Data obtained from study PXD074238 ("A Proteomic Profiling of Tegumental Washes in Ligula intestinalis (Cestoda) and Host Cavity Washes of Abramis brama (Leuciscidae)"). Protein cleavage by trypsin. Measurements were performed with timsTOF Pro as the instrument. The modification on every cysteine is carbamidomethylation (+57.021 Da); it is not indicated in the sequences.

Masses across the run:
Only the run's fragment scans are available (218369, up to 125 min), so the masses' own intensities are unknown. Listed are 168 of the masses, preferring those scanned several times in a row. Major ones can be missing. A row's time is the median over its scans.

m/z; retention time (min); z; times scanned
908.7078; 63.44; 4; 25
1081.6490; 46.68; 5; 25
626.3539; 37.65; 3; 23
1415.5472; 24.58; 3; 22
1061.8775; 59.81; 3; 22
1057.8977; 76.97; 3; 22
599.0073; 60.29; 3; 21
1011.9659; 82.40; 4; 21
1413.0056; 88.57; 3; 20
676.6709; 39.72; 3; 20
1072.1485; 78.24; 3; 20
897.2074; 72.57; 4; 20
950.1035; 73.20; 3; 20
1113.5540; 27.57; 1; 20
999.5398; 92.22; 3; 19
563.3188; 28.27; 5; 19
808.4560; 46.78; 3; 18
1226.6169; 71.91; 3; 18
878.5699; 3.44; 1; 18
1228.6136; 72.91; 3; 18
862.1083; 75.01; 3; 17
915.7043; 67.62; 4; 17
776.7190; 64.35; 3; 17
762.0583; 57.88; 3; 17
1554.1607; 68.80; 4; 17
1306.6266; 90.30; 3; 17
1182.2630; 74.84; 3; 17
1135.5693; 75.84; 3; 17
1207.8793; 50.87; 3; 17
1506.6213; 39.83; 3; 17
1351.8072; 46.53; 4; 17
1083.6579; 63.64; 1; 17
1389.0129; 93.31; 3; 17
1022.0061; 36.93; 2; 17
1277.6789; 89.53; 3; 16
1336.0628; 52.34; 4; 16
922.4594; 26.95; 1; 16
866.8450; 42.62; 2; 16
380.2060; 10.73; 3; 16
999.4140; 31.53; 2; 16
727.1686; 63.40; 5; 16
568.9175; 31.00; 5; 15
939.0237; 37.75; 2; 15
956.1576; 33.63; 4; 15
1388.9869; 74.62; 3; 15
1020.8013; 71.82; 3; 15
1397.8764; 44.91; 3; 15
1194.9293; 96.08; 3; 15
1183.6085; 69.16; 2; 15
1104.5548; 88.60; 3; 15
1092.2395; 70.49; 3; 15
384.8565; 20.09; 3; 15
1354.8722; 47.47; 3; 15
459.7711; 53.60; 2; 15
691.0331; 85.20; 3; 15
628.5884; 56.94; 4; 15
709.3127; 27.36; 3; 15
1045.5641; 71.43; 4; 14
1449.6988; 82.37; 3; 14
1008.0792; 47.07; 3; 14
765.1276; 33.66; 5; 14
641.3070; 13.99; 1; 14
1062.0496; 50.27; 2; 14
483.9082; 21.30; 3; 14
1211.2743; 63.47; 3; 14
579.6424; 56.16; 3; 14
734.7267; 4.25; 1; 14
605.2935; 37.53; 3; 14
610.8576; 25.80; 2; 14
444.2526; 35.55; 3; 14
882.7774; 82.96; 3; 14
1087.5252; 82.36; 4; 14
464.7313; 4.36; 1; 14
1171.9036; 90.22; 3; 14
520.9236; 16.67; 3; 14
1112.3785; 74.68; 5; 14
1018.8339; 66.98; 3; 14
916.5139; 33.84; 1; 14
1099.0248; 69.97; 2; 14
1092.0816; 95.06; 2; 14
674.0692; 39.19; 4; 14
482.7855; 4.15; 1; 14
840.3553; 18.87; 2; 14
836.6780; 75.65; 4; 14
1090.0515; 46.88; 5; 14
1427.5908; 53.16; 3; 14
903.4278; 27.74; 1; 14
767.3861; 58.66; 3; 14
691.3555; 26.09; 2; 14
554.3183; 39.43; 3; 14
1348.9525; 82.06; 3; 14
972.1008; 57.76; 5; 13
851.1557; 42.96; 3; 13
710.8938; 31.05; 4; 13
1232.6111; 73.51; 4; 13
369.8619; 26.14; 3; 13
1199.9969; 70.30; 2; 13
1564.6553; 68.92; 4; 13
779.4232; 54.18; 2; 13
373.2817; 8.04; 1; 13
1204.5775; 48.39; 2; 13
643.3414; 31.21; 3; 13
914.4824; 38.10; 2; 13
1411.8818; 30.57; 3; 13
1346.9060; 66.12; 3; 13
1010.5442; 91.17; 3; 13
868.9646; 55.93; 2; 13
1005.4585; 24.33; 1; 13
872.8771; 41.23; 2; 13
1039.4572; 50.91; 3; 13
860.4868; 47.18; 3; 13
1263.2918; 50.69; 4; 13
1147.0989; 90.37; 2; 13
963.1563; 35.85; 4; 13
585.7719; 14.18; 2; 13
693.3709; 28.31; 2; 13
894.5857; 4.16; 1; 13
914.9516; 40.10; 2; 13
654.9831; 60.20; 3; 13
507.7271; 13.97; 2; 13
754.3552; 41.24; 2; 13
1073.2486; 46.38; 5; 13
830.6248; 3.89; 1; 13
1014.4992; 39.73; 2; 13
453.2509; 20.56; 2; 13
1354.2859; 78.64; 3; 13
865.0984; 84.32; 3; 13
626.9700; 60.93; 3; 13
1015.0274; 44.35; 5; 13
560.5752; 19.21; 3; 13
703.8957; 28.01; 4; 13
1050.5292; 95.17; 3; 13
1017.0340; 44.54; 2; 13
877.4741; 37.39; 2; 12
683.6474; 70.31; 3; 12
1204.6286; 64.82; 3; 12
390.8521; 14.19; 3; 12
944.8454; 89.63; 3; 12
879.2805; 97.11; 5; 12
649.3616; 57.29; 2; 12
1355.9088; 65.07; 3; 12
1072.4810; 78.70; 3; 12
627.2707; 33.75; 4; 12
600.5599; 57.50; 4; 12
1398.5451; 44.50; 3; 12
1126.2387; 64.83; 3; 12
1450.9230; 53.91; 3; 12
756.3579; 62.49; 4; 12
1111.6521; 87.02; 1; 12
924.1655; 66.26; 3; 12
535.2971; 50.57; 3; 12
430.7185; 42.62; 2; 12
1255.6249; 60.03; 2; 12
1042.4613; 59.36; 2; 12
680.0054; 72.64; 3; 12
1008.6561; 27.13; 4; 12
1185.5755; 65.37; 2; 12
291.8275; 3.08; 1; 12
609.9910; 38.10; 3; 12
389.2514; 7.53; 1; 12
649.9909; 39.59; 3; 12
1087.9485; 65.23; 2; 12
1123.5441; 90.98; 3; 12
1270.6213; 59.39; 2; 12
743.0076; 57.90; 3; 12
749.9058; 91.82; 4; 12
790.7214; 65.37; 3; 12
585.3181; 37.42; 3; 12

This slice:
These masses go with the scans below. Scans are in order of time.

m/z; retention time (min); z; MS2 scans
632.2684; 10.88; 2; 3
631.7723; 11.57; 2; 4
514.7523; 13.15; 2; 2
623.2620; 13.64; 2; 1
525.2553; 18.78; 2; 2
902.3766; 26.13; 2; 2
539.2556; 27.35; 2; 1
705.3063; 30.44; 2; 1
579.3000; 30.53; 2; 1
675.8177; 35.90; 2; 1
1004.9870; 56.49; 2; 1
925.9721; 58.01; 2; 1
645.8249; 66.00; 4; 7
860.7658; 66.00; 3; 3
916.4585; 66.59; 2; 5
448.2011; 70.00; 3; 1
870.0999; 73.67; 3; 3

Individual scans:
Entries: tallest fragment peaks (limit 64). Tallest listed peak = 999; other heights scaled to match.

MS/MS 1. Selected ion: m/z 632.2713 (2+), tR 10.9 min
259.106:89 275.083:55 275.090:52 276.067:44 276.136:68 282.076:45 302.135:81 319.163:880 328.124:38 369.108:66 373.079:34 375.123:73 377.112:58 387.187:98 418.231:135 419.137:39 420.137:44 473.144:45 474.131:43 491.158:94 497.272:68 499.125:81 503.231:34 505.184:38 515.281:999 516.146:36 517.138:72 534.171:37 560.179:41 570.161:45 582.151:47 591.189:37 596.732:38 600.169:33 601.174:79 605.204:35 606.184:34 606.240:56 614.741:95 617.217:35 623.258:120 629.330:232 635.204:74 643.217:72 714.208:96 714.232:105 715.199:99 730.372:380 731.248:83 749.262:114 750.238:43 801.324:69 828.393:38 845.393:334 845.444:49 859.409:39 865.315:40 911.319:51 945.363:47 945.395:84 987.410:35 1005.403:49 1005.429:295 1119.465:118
Fragment ions: 319.163 y3 | 418.231 y4 | 515.281 y5 | 629.330 y6 | 730.372 y7 | 845.393 y8 | 1005.429 y9 | 1119.465 y10 | 259.106 b3 | 419.137 b4 | 534.171 b5 | 635.204 b6 | 749.262 b7 | 945.363 b9 | 302.135 y3-17 | 987.410 y9-18 | 516.146 b5-18 | 517.138 b5-17 | 731.248 b7-18 | 623.258 precursor-18^2 | 275.083 int. NC | 276.067 int. CD | 377.112 int. CDT | 491.158 int. NCDT
Best hit: GSNCDTNPVN[Deamidated]GK
Match probability: 0.85
Also possible: none close

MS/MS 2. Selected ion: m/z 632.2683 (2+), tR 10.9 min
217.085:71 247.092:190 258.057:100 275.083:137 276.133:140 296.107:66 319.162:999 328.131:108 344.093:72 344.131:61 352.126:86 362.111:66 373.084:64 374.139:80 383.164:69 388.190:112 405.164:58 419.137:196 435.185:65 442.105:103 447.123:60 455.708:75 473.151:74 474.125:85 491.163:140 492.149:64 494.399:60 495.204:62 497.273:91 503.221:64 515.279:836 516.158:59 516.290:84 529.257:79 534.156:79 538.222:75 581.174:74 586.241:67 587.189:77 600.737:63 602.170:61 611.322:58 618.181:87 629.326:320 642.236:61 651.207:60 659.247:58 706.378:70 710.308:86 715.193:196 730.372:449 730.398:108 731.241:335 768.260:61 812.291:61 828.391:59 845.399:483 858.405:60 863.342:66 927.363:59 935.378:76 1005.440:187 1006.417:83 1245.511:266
The same precursor as scan 1 and at about the same time. Shared peaks include scan 1's b4, y3, y5, y6, y7, y8 and y9.
Fragment ions: 319.162 y3 | 515.279 y5 | 629.326 y6 | 730.372 y7 | 845.399 y8 | 1005.440 y9 | 503.221 y9^2 | 419.137 b4 | 534.156 b5 | 516.158 b5-18 | 618.181 b6-17 | 731.241 b7-18 | 927.363 b9-18 | 275.083 int. NC | 362.111 int. SNC
Best hit: GSNCDTNPVN[Deamidated]GK
Match probability: 0.90
Also possible: none close

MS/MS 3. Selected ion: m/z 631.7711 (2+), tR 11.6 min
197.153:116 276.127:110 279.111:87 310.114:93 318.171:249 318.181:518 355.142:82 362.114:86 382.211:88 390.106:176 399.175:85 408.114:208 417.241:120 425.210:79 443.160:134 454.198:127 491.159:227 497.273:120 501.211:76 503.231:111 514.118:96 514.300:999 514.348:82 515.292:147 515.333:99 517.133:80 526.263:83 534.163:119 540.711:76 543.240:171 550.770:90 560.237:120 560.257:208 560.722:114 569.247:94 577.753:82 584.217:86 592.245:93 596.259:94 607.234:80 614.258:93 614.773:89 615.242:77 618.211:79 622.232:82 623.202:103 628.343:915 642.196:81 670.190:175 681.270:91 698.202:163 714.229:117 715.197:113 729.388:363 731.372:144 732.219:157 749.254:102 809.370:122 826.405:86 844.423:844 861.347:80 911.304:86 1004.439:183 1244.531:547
Relative to scan 2, this peptide measures about 0.99 Da lighter. The peaks in common include scan 2's b5. Shifted by that mass: scan 2's y6 to 628.343, y7 to 729.388, y8 to 844.423, y9 to 1004.439.
Fragment ions: 318.181 y3 | 417.241 y4 | 514.300 y5 | 628.343 y6 | 729.388 y7 | 844.423 y8 | 1004.439 y9 | 534.163 b5 | 749.254 b7 | 497.273 y5-17 | 826.405 y8-18 | 517.133 b5-17 | 732.219 b7-17 | 362.114 int. SNC | 390.106 int. NCD | 491.159 int. NCDT
Best hit: GSNCDTNPVNGK
Match probability: 0.99
Also possible: none close

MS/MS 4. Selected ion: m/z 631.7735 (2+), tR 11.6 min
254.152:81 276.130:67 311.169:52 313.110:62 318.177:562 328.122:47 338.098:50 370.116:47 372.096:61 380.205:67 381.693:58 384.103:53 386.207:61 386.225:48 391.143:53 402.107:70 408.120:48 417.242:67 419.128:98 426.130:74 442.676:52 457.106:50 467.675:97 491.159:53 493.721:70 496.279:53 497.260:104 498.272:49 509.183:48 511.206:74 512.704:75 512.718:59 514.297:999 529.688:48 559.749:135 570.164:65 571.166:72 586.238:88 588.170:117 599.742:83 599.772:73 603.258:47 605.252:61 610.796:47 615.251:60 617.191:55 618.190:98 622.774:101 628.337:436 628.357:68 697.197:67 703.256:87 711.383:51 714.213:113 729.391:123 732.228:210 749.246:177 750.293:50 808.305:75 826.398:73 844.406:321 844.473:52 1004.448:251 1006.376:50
Same precursor as scan 3 and at about the same time. Shared peaks include that scan's b7, y3, y4, y5, y6, y7, y8 and y9.
Fragment ions: 318.177 y3 | 417.242 y4 | 514.297 y5 | 628.337 y6 | 729.391 y7 | 844.406 y8 | 1004.448 y9 | 559.749 y10^2 | 603.258 y11^2 | 419.128 b4 | 749.246 b7 | 497.260 y5-17 | 711.383 y7-18 | 826.398 y8-18 | 493.721 y9-18^2 | 402.107 b4-17 | 617.191 b6-18 | 618.190 b6-17 | 732.228 b7-17 | 622.774 precursor-18^2 | 311.169 int. NPV
Best hit: GSNCDTNPVNGK
Match probability: 0.99
Also possible: none close

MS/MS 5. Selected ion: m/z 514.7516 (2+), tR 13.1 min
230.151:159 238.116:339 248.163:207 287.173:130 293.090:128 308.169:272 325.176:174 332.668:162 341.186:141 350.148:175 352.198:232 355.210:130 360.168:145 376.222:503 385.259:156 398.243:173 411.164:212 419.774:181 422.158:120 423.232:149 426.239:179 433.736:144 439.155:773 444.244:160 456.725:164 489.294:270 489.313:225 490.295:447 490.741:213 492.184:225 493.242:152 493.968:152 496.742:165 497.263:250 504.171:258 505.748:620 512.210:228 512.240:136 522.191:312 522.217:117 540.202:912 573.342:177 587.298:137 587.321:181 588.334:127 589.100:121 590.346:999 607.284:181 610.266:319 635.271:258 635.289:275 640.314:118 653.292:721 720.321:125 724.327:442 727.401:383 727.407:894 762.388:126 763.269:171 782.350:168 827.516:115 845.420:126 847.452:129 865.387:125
Fragment ions: 248.163 y2 | 376.222 y4 | 489.294 y5 | 590.346 y6 | 727.407 y7 | 439.155 b4 | 540.202 b5 | 653.292 b6 | 724.327 b7 | 230.151 y2-18 | 287.173 y3-18 | 522.191 b5-18 | 635.271 b6-18 | 411.164 a4 | 512.210 a5 | 505.748 precursor-18^2 | 352.198 int. HTI | 423.232 int. HTIA
Best hit: [Formyl]-GSEHTIAGTK
Match probability: 0.85
Also possible: none close

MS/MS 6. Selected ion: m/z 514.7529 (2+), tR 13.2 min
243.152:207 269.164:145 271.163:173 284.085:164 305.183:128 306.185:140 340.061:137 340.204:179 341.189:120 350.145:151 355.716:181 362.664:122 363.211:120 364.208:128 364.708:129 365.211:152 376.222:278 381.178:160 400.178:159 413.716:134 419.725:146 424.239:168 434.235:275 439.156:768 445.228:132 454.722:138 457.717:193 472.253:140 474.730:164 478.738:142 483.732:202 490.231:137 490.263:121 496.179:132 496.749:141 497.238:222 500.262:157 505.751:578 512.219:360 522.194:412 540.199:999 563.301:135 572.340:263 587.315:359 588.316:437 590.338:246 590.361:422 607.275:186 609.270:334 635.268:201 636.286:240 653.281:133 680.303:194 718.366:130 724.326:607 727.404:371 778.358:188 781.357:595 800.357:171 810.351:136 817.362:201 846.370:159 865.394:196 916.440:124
The same precursor as scan 5 and at about the same time. The peaks in common include scan 5's b4, b5, b6, b7, y4 and y7.
Fragment ions: 305.183 y3 | 376.222 y4 | 590.361 y6 | 727.404 y7 | 364.208 y7^2 | 472.253 y9^2 | 439.156 b4 | 540.199 b5 | 653.281 b6 | 724.326 b7 | 362.664 b7^2 | 781.357 b8 | 572.340 y6-18 | 419.725 y8-18^2 | 284.085 b3-18 | 522.194 b5-18 | 635.268 b6-18 | 505.751 precursor-18^2
Best hit: [Formyl]-GSEHTIAGTK
Match probability: 0.75
Also possible: GS[Formyl]EHTIAGTK (confidence 0.05)
The fragments leave the site open.

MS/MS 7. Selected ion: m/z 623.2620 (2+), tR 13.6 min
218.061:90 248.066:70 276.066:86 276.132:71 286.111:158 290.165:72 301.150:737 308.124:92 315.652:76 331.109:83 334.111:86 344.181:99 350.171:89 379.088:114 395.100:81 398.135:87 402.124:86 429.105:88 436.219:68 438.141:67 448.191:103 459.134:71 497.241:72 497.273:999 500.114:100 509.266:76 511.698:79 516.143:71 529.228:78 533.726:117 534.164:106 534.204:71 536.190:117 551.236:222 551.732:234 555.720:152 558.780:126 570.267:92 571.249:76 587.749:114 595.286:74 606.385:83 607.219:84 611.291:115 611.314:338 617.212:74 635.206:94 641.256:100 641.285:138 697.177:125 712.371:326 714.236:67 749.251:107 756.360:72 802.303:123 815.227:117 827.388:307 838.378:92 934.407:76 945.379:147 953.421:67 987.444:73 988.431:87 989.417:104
Against scan 3, this peptide measures about 17.02 Da lighter. Shared peaks include that scan's b5 and b7. Shifted by that mass: that scan's y5 to 497.273, y6 to 611.314, y7 to 712.371, y8 to 827.388.
Fragment ions: 301.150 y3 | 497.273 y5 | 611.314 y6 | 712.371 y7 | 827.388 y8 | 551.236 y10^2 | 534.164 b5 | 635.206 b6 | 749.251 b7 | 945.379 b9 | 516.143 b5-18 | 607.219 a6 | 276.066 int. CD
Best hit: GSNCDTNPVN[Ammonia-loss]GK
Match probability: 0.70
Also possible: none close

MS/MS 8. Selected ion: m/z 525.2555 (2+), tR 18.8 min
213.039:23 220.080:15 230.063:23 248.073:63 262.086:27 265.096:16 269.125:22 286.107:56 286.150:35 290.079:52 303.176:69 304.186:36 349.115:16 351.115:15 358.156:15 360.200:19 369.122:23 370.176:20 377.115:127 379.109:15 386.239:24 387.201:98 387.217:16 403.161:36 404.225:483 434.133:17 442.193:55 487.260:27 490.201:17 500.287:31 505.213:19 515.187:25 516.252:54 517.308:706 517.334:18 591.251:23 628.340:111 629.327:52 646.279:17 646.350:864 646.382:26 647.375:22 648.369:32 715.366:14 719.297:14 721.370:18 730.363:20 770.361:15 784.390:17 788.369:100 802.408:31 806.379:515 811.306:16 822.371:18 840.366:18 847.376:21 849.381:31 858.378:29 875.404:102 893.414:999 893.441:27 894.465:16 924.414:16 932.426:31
Fragment ions: 303.176 y2 | 404.225 y3 | 517.308 y4 | 646.350 y5 | 806.379 y6 | 893.414 y7 | 646.279 b6 | 875.404 b8 | 286.150 y2-17 | 387.201 y3-17 | 500.287 y4-17 | 628.340 y5-18 | 629.327 y5-17 | 788.369 y6-18 | 515.187 b5-18 | 516.252 precursor-18^2 | 262.086 int. CE-28 | 290.079 int. CE | 403.161 int. CEI
Best hit: GVSCEITQR
Match probability: 0.99
Also possible: none close

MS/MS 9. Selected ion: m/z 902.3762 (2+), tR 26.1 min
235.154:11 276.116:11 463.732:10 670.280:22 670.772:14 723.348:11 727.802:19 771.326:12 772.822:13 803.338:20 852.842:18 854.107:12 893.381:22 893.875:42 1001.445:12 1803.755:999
Fragment ions: none made
Best hit: unassigned

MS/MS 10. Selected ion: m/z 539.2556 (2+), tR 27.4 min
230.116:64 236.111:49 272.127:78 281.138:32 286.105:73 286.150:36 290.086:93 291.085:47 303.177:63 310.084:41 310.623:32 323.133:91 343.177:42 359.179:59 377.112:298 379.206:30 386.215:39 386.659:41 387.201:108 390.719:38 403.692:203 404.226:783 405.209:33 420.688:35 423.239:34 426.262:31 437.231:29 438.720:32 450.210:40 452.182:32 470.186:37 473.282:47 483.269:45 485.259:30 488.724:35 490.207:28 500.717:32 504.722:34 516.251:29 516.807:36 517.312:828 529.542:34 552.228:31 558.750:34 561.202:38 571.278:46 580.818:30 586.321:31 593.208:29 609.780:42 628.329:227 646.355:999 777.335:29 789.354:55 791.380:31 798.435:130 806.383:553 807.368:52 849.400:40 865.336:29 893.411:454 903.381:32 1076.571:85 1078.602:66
Against scan 8, this peptide measures about 28.00 Da heavier. Recurring here: scan 8's y2, y3, y4, y5, y6 and y7.
Fragment ions: 303.177 y2 | 404.226 y3 | 517.312 y4 | 646.355 y5 | 806.383 y6 | 403.692 y6^2 | 893.411 y7 | 272.127 b3 | 561.202 b5 | 903.381 b8 | 286.150 y2-17 | 386.215 y3-18 | 387.201 y3-17 | 628.329 y5-18 | 789.354 y6-17 | 377.112 int. SCE
Best hit: [Formyl]-GVSCEITQR
Match probability: 0.85
Also possible: none close

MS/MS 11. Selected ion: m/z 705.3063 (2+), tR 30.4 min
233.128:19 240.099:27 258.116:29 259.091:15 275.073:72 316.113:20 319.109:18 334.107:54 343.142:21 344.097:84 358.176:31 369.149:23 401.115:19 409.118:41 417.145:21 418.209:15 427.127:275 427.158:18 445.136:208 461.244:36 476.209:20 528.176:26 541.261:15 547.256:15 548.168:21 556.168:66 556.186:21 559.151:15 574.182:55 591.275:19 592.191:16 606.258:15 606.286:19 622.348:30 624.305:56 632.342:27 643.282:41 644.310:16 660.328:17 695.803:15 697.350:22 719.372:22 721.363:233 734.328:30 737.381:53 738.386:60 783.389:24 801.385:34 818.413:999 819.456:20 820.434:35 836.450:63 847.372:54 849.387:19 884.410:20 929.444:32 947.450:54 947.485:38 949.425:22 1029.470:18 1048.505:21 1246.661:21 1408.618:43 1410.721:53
Fragment ions: 461.244 y4 | 624.305 y5 | 721.363 y6 | 818.413 y7 | 947.450 y8 | 1048.505 y9 | 275.073 b2 | 592.191 b5 | 801.385 y7-17 | 929.444 y8-18 | 344.097 b3-18 | 445.136 b4-18 | 574.182 b5-18 | 334.107 a3 | 358.176 int. PPY
Best hit: [Formyl]-MDSTEPPYSQAR
Match probability: 0.85
Also possible: none close

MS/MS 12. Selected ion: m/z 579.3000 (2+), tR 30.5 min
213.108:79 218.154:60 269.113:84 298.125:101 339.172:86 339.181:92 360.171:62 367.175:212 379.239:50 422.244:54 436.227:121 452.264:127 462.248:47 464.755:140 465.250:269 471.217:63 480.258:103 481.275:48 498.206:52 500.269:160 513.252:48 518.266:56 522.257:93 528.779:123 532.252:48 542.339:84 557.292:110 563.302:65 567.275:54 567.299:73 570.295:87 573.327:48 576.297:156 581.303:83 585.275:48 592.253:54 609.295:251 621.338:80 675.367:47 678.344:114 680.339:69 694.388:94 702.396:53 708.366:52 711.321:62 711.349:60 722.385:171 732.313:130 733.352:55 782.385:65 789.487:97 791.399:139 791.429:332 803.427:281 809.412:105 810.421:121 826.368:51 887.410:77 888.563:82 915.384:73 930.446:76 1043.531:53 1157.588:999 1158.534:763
Fragment ions: 218.154 y2 | 436.227 y4 | 678.344 y6 | 791.429 y7 | 464.755 y8^2 | 500.269 y9^2 | 528.779 y10^2 | 367.175 b4 | 480.258 b5 | 609.295 b6 | 722.385 b7 | 809.412 b8 | 462.248 b5-18 | 791.399 b8-18 | 452.264 a5 | 581.303 a6 | 694.388 a7 | 570.295 precursor-18^2
Best hit: TGAHLELSMAK
Match probability: 0.99
Also possible: none close

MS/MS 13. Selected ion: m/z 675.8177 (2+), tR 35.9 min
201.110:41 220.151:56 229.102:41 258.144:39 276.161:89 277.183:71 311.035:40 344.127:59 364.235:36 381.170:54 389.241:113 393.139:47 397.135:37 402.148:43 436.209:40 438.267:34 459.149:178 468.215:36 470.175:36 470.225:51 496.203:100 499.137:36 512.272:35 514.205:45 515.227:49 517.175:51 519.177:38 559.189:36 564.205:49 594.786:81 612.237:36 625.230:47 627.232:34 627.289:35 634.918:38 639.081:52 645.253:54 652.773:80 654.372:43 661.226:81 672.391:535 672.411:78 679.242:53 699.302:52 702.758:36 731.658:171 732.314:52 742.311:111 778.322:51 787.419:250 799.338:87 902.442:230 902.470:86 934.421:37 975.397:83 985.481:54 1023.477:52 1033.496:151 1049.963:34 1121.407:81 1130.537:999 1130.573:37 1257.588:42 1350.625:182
Fragment ions: 389.241 y3 | 672.391 y6 | 787.419 y7 | 902.442 y8 | 1033.496 y9 | 1130.537 y10 | 564.205 b5 | 679.242 b6 | 654.372 y6-18 | 661.226 b6-18 | 1350.625 precursor | 229.102 int. PM | 344.127 int. PMD
Best hit: YGPMDDPSVVE[Methyl]K
Match probability: 0.50
Also possible: none close

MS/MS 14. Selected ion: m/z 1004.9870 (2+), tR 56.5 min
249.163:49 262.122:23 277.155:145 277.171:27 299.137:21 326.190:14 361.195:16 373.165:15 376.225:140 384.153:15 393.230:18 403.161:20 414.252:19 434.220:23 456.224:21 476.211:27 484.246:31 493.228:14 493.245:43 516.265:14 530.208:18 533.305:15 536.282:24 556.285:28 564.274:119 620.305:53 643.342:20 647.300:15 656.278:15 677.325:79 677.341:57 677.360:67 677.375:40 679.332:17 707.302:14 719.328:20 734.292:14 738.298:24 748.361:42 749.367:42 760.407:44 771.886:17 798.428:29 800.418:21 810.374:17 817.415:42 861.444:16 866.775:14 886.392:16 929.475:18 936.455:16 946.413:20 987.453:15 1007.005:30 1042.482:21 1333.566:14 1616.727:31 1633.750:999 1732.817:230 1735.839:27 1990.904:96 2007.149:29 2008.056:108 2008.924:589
Fragment ions: 434.220 y4 | 620.305 y5 | 677.325 y6 | 748.361 y7 | 861.444 y8 | 1633.750 y15 | 1732.817 y16 | 277.155 b2 | 376.225 b3 | 1616.727 y15-17 | 249.163 a2 | 403.161 int. ICE
Best hit: YIVPDGTICEIAGWGETK
Match probability: 0.90
Also possible: none close

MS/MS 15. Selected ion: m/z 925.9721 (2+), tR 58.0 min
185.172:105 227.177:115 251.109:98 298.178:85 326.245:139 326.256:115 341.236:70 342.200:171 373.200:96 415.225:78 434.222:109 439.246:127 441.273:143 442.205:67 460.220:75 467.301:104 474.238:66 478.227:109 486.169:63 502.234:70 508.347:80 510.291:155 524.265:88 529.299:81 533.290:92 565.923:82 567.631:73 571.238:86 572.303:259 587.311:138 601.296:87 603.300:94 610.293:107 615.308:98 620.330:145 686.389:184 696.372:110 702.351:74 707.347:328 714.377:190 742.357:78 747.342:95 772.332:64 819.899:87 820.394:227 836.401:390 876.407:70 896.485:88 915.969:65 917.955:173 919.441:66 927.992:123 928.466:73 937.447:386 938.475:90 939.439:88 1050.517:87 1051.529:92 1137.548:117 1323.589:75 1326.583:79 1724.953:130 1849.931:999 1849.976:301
Fragment ions: 434.222 y3 | 533.290 y4 | 620.330 y5 | 707.347 y6 | 836.401 y7 | 937.447 y8 | 1050.517 y9 | 1137.548 y10 | 819.899 y14^2 | 326.245 b3 | 441.273 b4 | 714.377 b6 | 603.300 y5-17 | 919.441 y8-18 | 460.220 y8-18^2 | 510.291 b5-18 | 696.372 b6-18 | 896.485 b8-18 | 686.389 a6 | 474.238 int. SWSL | 502.234 int. LDSW | 1051.529 y9 iso1
Best hit: VLLDSWSLTESSVVCR
Match probability: 0.99
Also possible: none close

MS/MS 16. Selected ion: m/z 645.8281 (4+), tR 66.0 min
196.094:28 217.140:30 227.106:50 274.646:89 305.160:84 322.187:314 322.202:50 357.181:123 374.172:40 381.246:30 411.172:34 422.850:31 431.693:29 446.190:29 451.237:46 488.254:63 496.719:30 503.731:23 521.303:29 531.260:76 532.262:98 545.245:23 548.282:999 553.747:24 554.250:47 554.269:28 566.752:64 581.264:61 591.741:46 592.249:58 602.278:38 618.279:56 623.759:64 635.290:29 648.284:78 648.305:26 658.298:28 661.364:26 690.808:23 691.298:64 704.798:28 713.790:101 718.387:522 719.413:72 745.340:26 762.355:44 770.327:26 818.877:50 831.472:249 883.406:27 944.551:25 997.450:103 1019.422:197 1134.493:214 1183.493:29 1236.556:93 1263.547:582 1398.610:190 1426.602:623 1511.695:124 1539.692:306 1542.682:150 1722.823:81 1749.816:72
Fragment ions: 322.187 y2 | 451.237 y3 | 548.282 y4 | 274.646 y4^2 | 661.364 y5 | 718.387 y6 | 831.472 y7 | 944.551 y8 | 521.303 y9^2 | 770.327 b7 | 883.406 b8 | 997.450 b9 | 1134.493 b10 | 1263.547 b11 | 1426.602 b12 | 1539.692 b13 | 818.877 b14^2 | 1749.816 b15 | 305.160 y2-17 | 531.260 y4-17 | 623.759 b11-17^2 | 704.798 b12-18^2 | 217.140 a2 | 1398.610 a12 | 1511.695 a13 | 374.172 int. PEF | 381.246 int. PILG
Best hit: MIADDHSLNHEYLPILGLPEFR
Match probability: 0.99
Also possible: none close

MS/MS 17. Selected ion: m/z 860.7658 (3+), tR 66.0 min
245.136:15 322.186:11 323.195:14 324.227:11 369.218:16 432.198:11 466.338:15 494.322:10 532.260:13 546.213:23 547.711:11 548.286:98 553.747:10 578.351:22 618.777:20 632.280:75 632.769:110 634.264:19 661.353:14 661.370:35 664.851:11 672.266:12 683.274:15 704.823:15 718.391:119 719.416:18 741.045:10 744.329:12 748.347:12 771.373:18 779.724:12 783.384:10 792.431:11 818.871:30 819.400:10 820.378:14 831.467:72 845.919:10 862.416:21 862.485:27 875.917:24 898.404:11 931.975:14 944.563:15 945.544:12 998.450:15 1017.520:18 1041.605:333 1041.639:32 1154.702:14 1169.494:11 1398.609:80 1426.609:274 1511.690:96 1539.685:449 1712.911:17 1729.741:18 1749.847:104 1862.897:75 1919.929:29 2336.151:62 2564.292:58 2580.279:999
Same neutral mass as scan 16, in a different charge state and at about the same time. Recurring here: that scan's b14^2, b15, y2, y4, y5, y6, y7 and y8.
Fragment ions: 322.186 y2 | 548.286 y4 | 661.370 y5 | 718.391 y6 | 831.467 y7 | 944.563 y8 | 1041.605 y9 | 1154.702 y10 | 792.431 y13^2 | 2336.151 y20 | 245.136 b2 | 546.213 b5 | 683.274 b6 | 632.280 b11^2 | 1426.609 b12 | 1539.685 b13 | 818.871 b14^2 | 1749.847 b15 | 1862.897 b16 | 931.975 b16^2 | 1919.929 b17 | 1398.609 a12 | 1511.690 a13 | 2580.279 precursor | 324.227 int. LPI
Best hit: MIADDHSLNHEYLPILGLPEFR
Match probability: 0.99
Also possible: none close

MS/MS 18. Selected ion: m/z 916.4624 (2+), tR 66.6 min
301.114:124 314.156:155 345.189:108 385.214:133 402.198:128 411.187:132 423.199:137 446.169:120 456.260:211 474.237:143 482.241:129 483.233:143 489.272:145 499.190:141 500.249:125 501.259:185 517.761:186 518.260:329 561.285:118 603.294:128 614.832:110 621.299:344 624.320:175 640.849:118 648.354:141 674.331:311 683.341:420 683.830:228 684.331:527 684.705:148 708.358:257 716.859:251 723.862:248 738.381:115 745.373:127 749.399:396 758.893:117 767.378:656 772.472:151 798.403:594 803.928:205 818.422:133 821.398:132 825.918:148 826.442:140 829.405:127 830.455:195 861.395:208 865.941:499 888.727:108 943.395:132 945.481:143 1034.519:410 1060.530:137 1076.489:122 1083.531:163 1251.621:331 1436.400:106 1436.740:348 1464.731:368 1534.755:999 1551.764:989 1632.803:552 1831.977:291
Fragment ions: 798.403 y7 | 1083.531 y10 | 865.941 y15^2 | 474.237 b4 | 621.299 b5 | 749.399 b6 | 1034.519 b9 | 517.761 b9^2 | 683.341 b12^2 | 1464.731 b13 | 1551.764 b14 | 825.918 b15^2 | 603.294 b5-18 | 674.331 b12-18^2 | 723.862 b13-18^2 | 1534.755 b14-17 | 767.378 b14-18^2 | 1632.803 b15-18 | 1436.740 a13 | 518.260 int. PFSVS | 648.354 int. PQFFK
Best hit: TPQFFKPGMPFSVSVY
Match probability: 0.99
Also possible: none close

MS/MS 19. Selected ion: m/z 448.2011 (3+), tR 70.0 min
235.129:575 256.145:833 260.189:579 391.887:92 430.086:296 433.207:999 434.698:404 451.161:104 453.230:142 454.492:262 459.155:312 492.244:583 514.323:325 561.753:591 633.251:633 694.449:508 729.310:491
Fragment ions: none made
Best hit: unassigned

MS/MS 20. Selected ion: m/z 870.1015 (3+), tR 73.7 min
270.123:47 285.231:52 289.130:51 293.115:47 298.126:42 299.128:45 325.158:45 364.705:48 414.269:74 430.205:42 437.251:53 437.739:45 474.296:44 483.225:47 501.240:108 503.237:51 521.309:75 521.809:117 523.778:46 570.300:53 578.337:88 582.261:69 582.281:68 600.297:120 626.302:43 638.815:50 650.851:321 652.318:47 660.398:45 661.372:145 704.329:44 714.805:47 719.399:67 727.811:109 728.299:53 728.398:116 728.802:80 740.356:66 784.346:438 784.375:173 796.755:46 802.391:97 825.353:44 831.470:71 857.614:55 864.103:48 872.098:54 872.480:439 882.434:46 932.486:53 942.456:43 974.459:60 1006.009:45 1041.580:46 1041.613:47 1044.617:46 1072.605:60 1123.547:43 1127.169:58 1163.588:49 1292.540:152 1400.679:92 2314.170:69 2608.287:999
Fragment ions: none made
Best hit: no reliable match

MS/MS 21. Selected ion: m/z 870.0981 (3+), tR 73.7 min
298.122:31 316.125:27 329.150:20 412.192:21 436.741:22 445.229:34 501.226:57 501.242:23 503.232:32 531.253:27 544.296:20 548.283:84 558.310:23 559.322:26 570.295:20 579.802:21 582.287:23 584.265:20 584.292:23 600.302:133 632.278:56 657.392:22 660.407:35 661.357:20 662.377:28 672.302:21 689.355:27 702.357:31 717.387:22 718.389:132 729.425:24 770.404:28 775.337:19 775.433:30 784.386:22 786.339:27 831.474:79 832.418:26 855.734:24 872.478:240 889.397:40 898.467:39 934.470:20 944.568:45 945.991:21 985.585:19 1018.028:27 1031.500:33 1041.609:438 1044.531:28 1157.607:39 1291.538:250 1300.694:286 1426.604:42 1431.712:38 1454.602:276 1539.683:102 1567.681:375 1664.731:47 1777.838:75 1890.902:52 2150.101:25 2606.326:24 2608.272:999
Fragment ions: 548.283 y4 | 661.357 y5 | 718.389 y6 | 831.474 y7 | 944.568 y8 | 1041.609 y9 | 1018.028 y17^2 | 2150.101 y18 | 1291.538 b11 | 1454.602 b12 | 1567.681 b13 | 1664.731 b14 | 1777.838 b15 | 1890.902 b16 | 531.253 y4-17 | 775.337 b13-18^2 | 1426.604 a12 | 1539.683 a13 | 2608.272 precursor
Best hit: [Formyl]-MIADDHSLNHEYLPILGLPEFR
Match probability: 0.40
Also possible: none close

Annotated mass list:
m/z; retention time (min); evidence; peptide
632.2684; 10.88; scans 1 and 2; GSNCDTNPVN[Deamidated]GK
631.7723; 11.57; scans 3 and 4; GSNCDTNPVNGK
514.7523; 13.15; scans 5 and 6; [Formyl]-GSEHTIAGTK
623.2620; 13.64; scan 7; GSNCDTNPVN[Ammonia-loss]GK (uncertain)
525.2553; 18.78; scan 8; GVSCEITQR
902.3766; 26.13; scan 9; unknown
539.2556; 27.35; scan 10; [Formyl]-GVSCEITQR
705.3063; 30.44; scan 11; [Formyl]-MDSTEPPYSQAR
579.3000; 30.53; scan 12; TGAHLELSMAK
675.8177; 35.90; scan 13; YGPMDDPSVVE[Methyl]K (only a guess)
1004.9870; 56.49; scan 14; YIVPDGTICEIAGWGETK
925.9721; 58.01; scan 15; VLLDSWSLTESSVVCR
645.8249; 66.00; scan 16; MIADDHSLNHEYLPILGLPEFR
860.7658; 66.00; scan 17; MIADDHSLNHEYLPILGLPEFR
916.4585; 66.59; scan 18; TPQFFKPGMPFSVSVY
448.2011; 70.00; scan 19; unknown
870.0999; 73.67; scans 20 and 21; [Formyl]-MIADDHSLNHEYLPILGLPEFR (only a guess)